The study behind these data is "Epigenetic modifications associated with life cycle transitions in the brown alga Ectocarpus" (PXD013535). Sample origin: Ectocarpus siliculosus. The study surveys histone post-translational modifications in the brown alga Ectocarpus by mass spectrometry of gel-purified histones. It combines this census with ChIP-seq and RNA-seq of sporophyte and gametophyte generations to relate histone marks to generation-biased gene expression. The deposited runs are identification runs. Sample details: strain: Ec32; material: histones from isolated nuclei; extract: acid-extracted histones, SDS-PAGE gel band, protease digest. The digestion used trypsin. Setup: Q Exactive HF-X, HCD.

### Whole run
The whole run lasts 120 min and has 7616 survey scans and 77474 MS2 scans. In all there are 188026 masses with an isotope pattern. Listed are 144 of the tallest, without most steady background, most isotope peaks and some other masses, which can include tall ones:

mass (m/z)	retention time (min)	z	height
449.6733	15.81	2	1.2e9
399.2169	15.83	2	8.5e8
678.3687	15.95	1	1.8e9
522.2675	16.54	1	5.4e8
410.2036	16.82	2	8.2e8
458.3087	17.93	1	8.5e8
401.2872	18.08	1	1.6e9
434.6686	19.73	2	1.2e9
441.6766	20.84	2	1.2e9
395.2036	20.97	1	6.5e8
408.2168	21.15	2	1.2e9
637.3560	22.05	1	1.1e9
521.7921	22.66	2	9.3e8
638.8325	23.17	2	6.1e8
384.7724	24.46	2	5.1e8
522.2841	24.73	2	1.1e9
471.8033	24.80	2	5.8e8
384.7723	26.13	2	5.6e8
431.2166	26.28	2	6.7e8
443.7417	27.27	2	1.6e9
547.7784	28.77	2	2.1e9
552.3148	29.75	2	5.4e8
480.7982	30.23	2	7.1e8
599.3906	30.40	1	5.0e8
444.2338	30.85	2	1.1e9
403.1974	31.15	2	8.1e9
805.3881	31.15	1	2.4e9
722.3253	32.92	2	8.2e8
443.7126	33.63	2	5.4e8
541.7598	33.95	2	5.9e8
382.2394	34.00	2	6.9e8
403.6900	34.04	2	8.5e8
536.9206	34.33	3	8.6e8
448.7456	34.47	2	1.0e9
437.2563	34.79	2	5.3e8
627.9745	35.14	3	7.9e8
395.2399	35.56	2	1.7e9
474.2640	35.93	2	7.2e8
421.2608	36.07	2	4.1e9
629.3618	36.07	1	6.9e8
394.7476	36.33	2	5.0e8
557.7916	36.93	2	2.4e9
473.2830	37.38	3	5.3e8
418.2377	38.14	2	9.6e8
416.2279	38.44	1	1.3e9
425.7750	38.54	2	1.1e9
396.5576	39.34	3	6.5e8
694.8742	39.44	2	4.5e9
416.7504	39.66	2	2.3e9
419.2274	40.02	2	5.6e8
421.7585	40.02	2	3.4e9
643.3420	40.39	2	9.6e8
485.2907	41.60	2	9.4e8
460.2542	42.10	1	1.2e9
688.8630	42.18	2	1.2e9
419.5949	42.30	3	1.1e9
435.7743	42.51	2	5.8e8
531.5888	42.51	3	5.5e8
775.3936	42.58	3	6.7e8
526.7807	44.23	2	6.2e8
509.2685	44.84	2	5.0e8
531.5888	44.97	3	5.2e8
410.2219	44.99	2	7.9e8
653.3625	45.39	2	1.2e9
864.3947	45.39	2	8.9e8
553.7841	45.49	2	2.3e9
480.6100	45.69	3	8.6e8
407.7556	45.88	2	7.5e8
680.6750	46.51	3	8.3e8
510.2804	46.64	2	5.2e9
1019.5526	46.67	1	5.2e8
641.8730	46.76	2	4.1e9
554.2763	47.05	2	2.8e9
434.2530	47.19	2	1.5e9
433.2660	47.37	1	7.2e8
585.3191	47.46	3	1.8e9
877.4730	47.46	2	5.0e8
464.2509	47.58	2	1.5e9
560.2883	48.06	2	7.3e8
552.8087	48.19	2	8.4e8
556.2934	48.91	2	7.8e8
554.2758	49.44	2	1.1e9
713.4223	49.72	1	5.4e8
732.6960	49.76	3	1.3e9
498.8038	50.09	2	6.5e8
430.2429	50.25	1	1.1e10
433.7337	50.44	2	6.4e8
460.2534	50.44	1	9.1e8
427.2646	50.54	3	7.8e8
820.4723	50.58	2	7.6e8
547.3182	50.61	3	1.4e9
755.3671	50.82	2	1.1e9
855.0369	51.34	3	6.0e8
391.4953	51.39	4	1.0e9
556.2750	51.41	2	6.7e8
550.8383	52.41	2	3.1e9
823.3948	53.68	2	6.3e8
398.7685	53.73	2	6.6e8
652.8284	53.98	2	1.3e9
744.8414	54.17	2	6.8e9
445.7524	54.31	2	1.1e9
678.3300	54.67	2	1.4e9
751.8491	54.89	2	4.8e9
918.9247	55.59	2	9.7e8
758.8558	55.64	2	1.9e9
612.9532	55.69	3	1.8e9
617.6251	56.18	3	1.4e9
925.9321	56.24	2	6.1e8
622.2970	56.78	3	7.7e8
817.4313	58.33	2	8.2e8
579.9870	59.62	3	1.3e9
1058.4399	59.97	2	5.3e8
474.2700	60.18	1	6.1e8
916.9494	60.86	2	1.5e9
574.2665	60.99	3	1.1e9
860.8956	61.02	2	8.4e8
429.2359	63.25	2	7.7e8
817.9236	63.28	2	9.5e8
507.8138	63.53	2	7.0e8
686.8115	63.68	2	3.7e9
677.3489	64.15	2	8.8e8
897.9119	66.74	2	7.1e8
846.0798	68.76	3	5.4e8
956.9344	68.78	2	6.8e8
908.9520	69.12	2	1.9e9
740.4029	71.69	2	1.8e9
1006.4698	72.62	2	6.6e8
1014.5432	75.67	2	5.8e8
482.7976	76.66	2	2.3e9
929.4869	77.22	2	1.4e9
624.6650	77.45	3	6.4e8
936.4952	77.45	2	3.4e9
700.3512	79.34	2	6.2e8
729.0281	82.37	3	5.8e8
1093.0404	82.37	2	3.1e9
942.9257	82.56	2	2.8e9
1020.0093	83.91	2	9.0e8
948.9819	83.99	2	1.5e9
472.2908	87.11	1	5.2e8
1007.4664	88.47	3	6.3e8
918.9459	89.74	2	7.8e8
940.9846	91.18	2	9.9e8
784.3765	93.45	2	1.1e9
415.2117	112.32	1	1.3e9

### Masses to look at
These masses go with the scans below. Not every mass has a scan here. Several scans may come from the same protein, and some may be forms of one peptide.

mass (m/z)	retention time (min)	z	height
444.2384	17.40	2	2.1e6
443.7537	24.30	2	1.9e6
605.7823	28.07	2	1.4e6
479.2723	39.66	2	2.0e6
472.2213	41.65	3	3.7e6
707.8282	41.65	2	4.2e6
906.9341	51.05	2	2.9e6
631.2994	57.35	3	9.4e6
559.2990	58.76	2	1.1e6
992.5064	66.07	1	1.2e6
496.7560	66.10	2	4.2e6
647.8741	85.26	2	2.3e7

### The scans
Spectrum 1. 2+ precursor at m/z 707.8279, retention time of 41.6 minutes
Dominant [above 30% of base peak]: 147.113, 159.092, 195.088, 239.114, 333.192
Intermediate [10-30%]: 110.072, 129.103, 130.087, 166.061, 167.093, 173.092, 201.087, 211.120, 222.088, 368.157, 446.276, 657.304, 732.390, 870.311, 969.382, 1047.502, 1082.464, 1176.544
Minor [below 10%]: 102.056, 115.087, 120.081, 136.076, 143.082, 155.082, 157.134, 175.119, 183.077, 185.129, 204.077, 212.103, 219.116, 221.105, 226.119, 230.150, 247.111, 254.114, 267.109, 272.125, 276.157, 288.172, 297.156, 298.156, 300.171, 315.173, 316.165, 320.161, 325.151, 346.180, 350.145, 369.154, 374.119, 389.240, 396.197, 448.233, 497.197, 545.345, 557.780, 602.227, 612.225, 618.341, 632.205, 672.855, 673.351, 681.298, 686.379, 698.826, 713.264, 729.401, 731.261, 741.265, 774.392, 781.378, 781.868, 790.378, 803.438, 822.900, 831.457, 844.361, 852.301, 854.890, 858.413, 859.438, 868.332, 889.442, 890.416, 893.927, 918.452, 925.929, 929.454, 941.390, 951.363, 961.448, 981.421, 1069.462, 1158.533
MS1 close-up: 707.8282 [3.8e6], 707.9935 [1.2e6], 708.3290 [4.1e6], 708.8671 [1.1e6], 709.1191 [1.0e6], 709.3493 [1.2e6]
Top candidate: THEEDEEVLWK, firm, 99%
From: RanBD1 domain-containing protein (Esi_0268_0007, D7FU74)
Peak assignments:
102.056 imm(E)
110.072 imm(H)
129.103 y1-18
130.087 y1-17
147.113 y1
159.092 imm(W)
211.120 a2
221.105 b2-18
239.114 b2
267.109 internal HE
300.171 internal LW
316.165 y2-17
333.192 y2
350.145 b3-18
368.157 b3
374.119 internal EED
446.276 y3
497.197 b4
545.345 y4
612.225 b5
657.304 y10^2+
698.826 p-18^2+
741.265 b6
852.301 b7-18
870.311 b7
918.452 y7
941.390 a8
951.363 b8-18
969.382 b8
1047.502 y8
1082.464 b9
1158.533 y9-18
1176.544 y9

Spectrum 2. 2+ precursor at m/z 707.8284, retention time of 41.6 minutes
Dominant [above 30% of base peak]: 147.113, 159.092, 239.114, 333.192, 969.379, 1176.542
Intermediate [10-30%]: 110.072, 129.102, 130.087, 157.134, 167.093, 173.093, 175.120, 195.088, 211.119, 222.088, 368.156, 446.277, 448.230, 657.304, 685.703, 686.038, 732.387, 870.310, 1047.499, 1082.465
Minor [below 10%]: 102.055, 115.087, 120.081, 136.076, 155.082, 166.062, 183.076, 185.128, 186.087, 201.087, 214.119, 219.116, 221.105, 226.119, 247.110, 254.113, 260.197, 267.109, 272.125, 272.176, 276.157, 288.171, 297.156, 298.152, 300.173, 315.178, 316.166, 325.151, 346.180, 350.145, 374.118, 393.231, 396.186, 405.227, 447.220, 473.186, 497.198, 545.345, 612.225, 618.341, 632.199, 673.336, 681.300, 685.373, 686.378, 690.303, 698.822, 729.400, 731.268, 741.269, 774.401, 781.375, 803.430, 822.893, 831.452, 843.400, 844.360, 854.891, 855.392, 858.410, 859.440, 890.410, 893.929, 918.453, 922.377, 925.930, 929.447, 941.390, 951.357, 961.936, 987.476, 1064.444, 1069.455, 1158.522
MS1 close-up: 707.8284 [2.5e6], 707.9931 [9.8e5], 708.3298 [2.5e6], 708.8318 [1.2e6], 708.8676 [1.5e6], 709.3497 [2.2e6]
The same precursor as scan 1 and at about the same time. Shared peaks include scan 1's y1, y2, y3, y4, y7, y8, y9 and y10^2+.
Top candidate: THEEDEEVLWK, firm, 99%
From: RanBD1 domain-containing protein (Esi_0268_0007, D7FU74)
Peak assignments:
102.055 imm(E)
110.072 imm(H)
129.102 y1-18
130.087 y1-17
147.113 y1
159.092 imm(W)
211.119 a2
221.105 b2-18
239.114 b2
267.109 internal HE
272.176 internal LW-28
300.173 internal LW
316.166 y2-17
333.192 y2
350.145 b3-18
368.156 b3
374.118 internal EED
446.277 y3
473.186 internal DEEV
497.198 b4
545.345 y4
612.225 b5
657.304 y10^2+
698.822 p-18^2+
741.269 b6
803.430 y6
870.310 b7
918.453 y7
941.390 a8
969.379 b8
1047.499 y8
1064.444 b9-18
1082.465 b9
1158.522 y9-18
1176.542 y9

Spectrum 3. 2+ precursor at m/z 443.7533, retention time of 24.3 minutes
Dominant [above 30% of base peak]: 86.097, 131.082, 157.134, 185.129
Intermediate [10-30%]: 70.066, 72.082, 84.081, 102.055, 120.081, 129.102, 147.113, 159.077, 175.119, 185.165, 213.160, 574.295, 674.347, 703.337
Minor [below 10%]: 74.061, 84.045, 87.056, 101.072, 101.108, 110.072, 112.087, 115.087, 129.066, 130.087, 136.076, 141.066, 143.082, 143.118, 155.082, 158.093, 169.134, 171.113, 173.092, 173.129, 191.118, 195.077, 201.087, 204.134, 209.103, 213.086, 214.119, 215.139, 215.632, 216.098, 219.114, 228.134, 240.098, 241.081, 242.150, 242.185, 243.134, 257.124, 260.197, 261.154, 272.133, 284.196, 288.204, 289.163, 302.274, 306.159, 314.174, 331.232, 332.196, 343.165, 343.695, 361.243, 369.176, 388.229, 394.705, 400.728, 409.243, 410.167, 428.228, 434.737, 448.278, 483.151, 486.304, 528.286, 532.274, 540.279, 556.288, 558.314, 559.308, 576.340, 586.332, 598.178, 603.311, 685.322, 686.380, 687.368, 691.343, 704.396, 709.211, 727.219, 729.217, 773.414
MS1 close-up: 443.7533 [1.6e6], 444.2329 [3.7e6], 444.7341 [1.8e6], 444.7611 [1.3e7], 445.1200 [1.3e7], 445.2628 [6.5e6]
Top candidate: LVAAAEAGGK, firm, 99%
From: Flagellar associated protein (Esi_0036_0011, D8LL90)
Peak assignments:
72.082 imm(V)
84.045 imm(E-18)
84.081 imm(K-17)
86.097 imm(L/I)
101.108 imm(K)
102.055 imm(E)
129.102 y1-18
130.087 y1-17
147.113 y1
185.165 a2
204.134 y2
213.160 b2
214.119 internal AAA
242.150 internal VAA
261.154 y3
284.196 b3
332.196 y4
532.274 y6
603.311 y7
674.347 y8
773.414 y9

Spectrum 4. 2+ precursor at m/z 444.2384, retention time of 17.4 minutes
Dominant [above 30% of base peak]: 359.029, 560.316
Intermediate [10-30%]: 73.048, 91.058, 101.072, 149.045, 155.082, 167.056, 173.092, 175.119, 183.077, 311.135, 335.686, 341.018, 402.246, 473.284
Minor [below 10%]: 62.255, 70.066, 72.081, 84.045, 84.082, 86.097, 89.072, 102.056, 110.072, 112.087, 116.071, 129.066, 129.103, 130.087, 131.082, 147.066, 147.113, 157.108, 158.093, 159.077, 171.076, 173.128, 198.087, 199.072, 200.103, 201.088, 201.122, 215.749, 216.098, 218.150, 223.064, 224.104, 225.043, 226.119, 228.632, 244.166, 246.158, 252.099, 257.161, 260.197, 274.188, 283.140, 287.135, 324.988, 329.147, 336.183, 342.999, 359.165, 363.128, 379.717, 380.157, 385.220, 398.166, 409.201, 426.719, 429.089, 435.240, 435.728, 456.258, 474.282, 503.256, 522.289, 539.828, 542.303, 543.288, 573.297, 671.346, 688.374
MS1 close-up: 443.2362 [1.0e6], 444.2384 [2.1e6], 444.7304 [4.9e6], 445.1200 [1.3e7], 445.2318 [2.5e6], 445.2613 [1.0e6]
Top candidate: RLDEQAR, tentative, 40% or AGAGAAGTGVR, speculative, 20%
From: Flagellar associated protein (Esi_0036_0011, D8LL90), if the peptide is right
Peak assignments, taking the likeliest candidate:
84.045 imm(E-18)
86.097 imm(L/I)
101.072 imm(Q)
102.056 imm(E)
112.087 imm(R-17)
157.108 y1-18
158.093 y1-17
175.119 y1
246.158 y2
385.220 b3
435.240 p-18^2+
435.728 p-17^2+
503.256 y4

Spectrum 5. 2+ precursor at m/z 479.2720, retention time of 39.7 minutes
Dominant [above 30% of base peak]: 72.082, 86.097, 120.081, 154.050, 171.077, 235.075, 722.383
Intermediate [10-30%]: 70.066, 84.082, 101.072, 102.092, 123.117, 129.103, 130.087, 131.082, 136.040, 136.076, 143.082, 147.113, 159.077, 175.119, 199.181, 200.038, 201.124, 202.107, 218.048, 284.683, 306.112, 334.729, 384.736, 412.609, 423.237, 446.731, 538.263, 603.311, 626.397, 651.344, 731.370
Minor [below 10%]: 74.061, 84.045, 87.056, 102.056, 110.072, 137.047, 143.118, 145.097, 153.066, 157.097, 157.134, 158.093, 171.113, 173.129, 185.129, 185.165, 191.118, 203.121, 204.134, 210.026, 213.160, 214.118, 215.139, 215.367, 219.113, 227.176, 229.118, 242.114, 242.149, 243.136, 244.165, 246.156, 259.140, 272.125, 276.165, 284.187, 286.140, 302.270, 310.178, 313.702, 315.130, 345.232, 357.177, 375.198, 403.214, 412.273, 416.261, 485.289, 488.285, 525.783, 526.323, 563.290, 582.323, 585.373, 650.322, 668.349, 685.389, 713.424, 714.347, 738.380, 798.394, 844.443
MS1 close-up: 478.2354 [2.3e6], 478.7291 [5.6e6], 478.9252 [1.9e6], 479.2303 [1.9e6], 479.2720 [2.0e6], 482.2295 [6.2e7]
Top candidate: ILQDIEAR, firm, 99%
From: Flagellar associated protein (Esi_0036_0011, D8LL90)
Peak assignments:
84.045 imm(E-18)
86.097 imm(L/I)
101.072 imm(Q)
102.056 imm(E)
158.093 y1-17
175.119 y1
199.181 a2
227.176 b2
246.156 y2
375.198 y3
488.285 y4
603.311 y5
714.347 y6-17
731.370 y6
Another precursor seems to contribute: SM[Oxidation]AIDFTR [z=2] - b2 235.075, y2 276.165, b3 306.112, y3 423.237, y4 538.263, y5 651.344, y6 722.383

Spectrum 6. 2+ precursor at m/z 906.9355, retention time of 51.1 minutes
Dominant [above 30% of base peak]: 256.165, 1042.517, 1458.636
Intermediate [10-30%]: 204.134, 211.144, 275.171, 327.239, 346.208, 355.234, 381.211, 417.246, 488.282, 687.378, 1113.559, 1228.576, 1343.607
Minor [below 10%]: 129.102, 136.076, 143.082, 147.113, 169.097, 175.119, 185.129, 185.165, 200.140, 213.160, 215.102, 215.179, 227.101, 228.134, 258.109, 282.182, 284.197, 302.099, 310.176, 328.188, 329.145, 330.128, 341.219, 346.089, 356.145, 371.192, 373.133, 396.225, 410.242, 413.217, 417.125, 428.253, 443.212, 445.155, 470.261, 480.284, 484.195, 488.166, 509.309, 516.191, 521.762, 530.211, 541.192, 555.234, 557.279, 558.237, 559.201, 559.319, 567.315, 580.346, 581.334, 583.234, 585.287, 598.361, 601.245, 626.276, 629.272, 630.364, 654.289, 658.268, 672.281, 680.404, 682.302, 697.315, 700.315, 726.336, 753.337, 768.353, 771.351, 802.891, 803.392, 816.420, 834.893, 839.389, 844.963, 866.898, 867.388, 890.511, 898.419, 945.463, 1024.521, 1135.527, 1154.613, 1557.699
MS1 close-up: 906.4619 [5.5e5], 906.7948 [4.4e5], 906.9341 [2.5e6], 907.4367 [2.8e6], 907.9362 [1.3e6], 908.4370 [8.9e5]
Top candidate: AALVDDDAPEEGAAAAAAGK, firm, 99%
From: Flagellar associated protein (Esi_0036_0011, D8LL90)
Peak assignments:
129.102 y1-18
143.082 b2
147.113 y1
169.097 internal AP
185.129 internal AL
185.165 internal LV-28
204.134 y2
213.160 internal LV
215.102 internal VD
227.101 internal PE
256.165 b3
258.109 internal EGA
275.171 y3
284.197 internal ALV
302.099 internal DDA
327.239 a4
328.188 internal LVD
329.145 internal EGAA
330.128 internal VDD
346.089 internal DDD
346.208 y4
355.234 b4
356.145 internal PEE
417.125 internal DDDA
417.246 y5
443.212 internal LVDD
445.155 internal VDDD
470.261 b5
488.282 y6
521.762 y12^2+
557.279 y13^2+
559.319 y7
585.287 b6
682.302 b7-18
687.378 y9
700.315 b7
753.337 b8-18
771.351 b8
816.420 y10
898.419 p-17^2+
945.463 y11
1042.517 y12
1113.559 y13
1228.576 y14
1343.607 y15
1458.636 y16
1557.699 y17

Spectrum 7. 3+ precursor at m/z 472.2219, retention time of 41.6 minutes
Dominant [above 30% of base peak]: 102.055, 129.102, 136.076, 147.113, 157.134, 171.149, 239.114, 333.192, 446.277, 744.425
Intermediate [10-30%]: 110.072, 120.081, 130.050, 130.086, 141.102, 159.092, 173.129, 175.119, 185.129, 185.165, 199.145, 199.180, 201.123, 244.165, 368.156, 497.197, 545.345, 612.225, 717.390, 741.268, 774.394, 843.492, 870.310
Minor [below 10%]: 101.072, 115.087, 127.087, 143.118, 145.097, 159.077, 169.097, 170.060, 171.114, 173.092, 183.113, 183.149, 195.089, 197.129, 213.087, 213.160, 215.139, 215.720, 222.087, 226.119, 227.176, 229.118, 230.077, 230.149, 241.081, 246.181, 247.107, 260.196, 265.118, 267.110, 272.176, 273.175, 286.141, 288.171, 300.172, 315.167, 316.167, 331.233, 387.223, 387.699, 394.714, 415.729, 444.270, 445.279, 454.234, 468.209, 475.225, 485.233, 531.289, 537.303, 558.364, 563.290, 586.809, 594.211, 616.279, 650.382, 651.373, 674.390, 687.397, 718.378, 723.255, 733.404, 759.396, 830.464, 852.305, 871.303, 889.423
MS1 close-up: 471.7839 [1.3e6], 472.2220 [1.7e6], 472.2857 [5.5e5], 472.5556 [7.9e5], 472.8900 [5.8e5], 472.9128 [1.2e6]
The same neutral mass as scan 2, in a different charge state and at about the same time. The peaks in common include scan 2's b4, b5, b6, b7, y1, y2, y3 and y4.
Top candidate: THEEDEEVLWK, firm, 99%
From: RanBD1 domain-containing protein (Esi_0268_0007, D7FU74)
Peak assignments:
102.055 imm(E)
110.072 imm(H)
129.102 y1-18
130.086 y1-17
147.113 y1
159.092 imm(W)
239.114 b2
273.175 y4^2+
316.167 y2-17
333.192 y2
368.156 b3
446.277 y3
497.197 b4
545.345 y4
594.211 b5-18
612.225 b5
674.390 y5
723.255 b6-18
741.268 b6
852.305 b7-18
870.310 b7

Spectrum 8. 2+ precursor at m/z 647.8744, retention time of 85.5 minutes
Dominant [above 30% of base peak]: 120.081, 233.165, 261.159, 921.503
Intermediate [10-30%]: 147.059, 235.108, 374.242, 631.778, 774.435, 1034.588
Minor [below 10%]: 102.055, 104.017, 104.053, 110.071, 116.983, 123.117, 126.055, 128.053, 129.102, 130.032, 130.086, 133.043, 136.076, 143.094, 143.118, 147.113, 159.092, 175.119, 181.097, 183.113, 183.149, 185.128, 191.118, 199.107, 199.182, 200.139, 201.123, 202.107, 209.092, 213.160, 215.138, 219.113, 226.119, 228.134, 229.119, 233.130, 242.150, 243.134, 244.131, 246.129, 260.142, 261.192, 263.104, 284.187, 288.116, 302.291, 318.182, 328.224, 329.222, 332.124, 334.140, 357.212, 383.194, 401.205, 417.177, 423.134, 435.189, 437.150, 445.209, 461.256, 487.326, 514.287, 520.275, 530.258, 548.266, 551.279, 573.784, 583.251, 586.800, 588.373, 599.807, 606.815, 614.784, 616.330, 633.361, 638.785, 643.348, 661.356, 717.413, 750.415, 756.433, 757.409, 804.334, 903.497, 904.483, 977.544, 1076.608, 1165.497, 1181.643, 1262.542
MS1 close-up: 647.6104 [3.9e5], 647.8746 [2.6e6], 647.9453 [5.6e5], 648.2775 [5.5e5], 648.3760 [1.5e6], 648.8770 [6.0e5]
Top candidate: LFIFGETLLNK, firm, 99%
From: RanBD1 domain-containing protein (Esi_0268_0007, D7FU74)
Peak assignments:
102.055 imm(E)
120.081 imm(F)
129.102 y1-18
130.086 y1-17
147.113 y1
200.139 internal LN-28
215.138 internal TL
228.134 internal LN
233.165 a2
244.131 y2-17
261.159 b2
318.182 internal IFG
328.224 internal TLL
334.140 internal FGE
357.212 y3-17
374.242 b3
401.205 internal GETL
435.189 internal FGET
461.256 y8^2+
487.326 y4
588.373 y5
717.413 y6
756.433 y7-18
757.409 y7-17
774.435 y7
903.497 b8-18
904.483 y8-17
921.503 b8
1034.588 b9
1181.643 y10

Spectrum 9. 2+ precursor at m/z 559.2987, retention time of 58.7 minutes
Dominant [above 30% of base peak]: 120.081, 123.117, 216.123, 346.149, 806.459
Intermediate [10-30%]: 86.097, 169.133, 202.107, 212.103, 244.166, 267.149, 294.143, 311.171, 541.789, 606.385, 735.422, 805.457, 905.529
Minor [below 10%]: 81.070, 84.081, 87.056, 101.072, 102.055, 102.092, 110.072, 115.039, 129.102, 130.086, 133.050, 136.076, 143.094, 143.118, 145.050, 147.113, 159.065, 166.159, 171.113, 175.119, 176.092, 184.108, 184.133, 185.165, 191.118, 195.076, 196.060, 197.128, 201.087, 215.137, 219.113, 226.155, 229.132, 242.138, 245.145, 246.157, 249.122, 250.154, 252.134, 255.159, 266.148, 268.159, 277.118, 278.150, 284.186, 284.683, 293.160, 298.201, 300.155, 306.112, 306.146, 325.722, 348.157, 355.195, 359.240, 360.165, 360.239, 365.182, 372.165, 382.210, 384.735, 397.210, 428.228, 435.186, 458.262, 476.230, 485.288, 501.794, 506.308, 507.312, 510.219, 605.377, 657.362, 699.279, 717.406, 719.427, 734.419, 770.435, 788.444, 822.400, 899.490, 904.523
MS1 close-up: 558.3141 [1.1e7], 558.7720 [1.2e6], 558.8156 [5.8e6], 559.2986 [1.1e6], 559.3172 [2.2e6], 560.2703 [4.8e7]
Top candidate: AFELLNADPK, good, 90%
From: Succinate--CoA ligase [ADP-forming] subunit beta, mitochondrial (Esi_0040_0041, D7G0B9)
Peak assignments:
84.081 imm(K-17)
86.097 imm(L/I)
87.056 imm(N)
102.055 imm(E)
120.081 imm(F)
129.102 y1-18
130.086 y1-17
147.113 y1
191.118 a2
219.113 b2
226.155 y2-18
244.166 y2
348.157 b3
657.362 y6
770.435 y7
899.490 y8
Another precursor seems to contribute: NPVAEVFIAR [z=2] - y1 175.119, b2 212.103, y2 246.157, b3 311.171, y3 359.240, b4 382.210, y4 506.308, y5 605.377, y6 734.419, y7 805.457, y8 904.523

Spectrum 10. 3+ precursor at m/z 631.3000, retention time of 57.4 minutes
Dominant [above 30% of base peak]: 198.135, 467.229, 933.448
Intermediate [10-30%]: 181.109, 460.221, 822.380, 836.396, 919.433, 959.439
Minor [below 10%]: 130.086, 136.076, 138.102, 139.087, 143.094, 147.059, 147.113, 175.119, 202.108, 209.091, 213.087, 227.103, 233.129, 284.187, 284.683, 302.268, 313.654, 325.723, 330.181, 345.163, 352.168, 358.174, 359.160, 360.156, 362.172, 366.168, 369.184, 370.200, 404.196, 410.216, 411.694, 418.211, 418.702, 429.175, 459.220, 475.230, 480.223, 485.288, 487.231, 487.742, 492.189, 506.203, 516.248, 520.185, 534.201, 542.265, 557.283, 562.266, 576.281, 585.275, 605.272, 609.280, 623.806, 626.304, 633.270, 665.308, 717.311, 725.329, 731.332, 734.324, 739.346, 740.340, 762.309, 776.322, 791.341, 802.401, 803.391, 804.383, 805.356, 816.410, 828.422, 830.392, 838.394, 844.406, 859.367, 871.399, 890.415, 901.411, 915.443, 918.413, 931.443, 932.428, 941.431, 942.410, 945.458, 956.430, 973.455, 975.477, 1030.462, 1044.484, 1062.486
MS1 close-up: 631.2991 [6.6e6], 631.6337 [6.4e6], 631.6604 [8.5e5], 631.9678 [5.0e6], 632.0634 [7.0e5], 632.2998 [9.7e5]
Top candidate: no confident match

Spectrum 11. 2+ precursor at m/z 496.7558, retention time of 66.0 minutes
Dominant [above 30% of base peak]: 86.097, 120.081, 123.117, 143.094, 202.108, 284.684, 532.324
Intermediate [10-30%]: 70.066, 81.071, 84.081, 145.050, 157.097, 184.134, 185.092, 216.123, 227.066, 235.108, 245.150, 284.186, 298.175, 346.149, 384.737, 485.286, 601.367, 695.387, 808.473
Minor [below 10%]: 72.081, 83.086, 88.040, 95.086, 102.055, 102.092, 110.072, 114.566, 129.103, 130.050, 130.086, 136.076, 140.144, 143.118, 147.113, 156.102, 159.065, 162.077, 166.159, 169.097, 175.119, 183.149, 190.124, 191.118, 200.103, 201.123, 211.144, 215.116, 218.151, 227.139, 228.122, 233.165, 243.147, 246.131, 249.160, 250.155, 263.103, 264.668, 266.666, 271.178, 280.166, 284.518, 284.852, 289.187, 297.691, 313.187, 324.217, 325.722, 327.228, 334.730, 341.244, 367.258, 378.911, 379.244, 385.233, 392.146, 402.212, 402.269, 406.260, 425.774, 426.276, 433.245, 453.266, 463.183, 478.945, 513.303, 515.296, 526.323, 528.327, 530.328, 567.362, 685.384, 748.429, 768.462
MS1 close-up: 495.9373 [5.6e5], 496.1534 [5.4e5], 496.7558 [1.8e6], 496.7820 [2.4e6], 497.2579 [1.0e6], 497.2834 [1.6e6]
Top candidate: [Acetyl]-SDFAQLAAK, firm, 99%
From: RanBD1 domain-containing protein (Esi_0268_0007, D7FU74)
Peak assignments:
84.081 imm(K-17)
86.097 imm(L/I)
88.040 imm(D)
102.055 a1
120.081 imm(F)
129.103 y1-18
130.050 b1
130.086 y1-17
147.113 y1
201.123 y2-17
218.151 y2
227.066 b2-18
271.178 y3-18
289.187 y3
392.146 b3
402.269 y4
463.183 b4
513.303 y5-17
530.328 y5
601.367 y6
748.429 y7

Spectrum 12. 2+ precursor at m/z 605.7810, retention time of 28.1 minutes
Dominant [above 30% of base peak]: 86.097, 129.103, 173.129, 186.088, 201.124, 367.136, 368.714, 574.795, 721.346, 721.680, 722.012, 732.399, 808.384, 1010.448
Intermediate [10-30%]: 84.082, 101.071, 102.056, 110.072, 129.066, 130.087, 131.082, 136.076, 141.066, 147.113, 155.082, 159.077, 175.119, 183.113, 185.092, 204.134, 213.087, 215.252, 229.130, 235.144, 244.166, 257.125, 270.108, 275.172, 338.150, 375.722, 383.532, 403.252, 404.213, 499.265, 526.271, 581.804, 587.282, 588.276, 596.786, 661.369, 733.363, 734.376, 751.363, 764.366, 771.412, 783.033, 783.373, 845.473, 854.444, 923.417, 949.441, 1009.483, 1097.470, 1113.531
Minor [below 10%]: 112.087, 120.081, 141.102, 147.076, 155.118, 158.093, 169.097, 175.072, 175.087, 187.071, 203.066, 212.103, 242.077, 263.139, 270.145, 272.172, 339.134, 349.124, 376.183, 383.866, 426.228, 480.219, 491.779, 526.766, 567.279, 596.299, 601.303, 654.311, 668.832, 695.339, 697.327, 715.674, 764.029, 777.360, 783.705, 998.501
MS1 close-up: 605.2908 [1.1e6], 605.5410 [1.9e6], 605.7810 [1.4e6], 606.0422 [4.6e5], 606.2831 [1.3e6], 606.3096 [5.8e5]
Top candidate: LSSDGPSYEAGK, firm, 99%
From: Succinate--CoA ligase [ADP-forming] subunit beta, mitochondrial (Esi_0040_0041, D7G0B9)
Peak assignments:
84.082 imm(K-17)
86.097 imm(L/I)
102.056 imm(E)
129.103 y1-18
130.087 y1-17
136.076 imm(Y)
147.113 y1
173.129 a2
183.113 b2-18
201.124 b2
204.134 y2
270.108 internal DGP
270.145 b3-18
275.172 y3
376.183 y7^2+
404.213 y4
567.279 y5
654.311 y6
751.363 y7
808.384 y8
923.417 y9
1010.448 y10
1097.470 y11

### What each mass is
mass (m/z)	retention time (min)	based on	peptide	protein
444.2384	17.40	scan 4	RLDEQAR (only a guess)	Flagellar associated protein (D8LL90), if the peptide is right
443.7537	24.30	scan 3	LVAAAEAGGK	Flagellar associated protein (D8LL90)
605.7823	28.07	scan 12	LSSDGPSYEAGK	Succinate--CoA ligase [ADP-forming] subunit beta, mitochondrial (D7G0B9)
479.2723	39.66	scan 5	ILQDIEAR	Flagellar associated protein (D8LL90)
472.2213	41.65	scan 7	THEEDEEVLWK	RanBD1 domain-containing protein (D7FU74)
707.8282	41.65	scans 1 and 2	THEEDEEVLWK	RanBD1 domain-containing protein (D7FU74)
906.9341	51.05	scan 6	AALVDDDAPEEGAAAAAAGK	Flagellar associated protein (D8LL90)
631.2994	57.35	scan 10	not assigned	-
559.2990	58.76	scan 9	AFELLNADPK	Succinate--CoA ligase [ADP-forming] subunit beta, mitochondrial (D7G0B9)
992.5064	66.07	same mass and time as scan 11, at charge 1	[Acetyl]-SDFAQLAAK	RanBD1 domain-containing protein (D7FU74)
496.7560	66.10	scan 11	[Acetyl]-SDFAQLAAK	RanBD1 domain-containing protein (D7FU74)
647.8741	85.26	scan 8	LFIFGETLLNK	RanBD1 domain-containing protein (D7FU74)

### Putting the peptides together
- Scans 1, 2, 7, 8 and 11: 3 peptides of RanBD1 domain-containing protein (Esi_0268_0007, D7FU74). These scans cover residues 2-10, 66-76 and 81-91 of its 115 residues.
- Scans 3, 5 and 6: 3 peptides of Flagellar associated protein (Esi_0036_0011, D8LL90). These scans cover residues 33-52, 461-470 and 480-487 of its 1037 residues. Scan 4 may belong here too.
- Scans 9 and 12: 2 peptides of Succinate--CoA ligase [ADP-forming] subunit beta, mitochondrial (Esi_0040_0041, D7G0B9). These scans cover residues 225-236 and 359-368 of its 463 residues.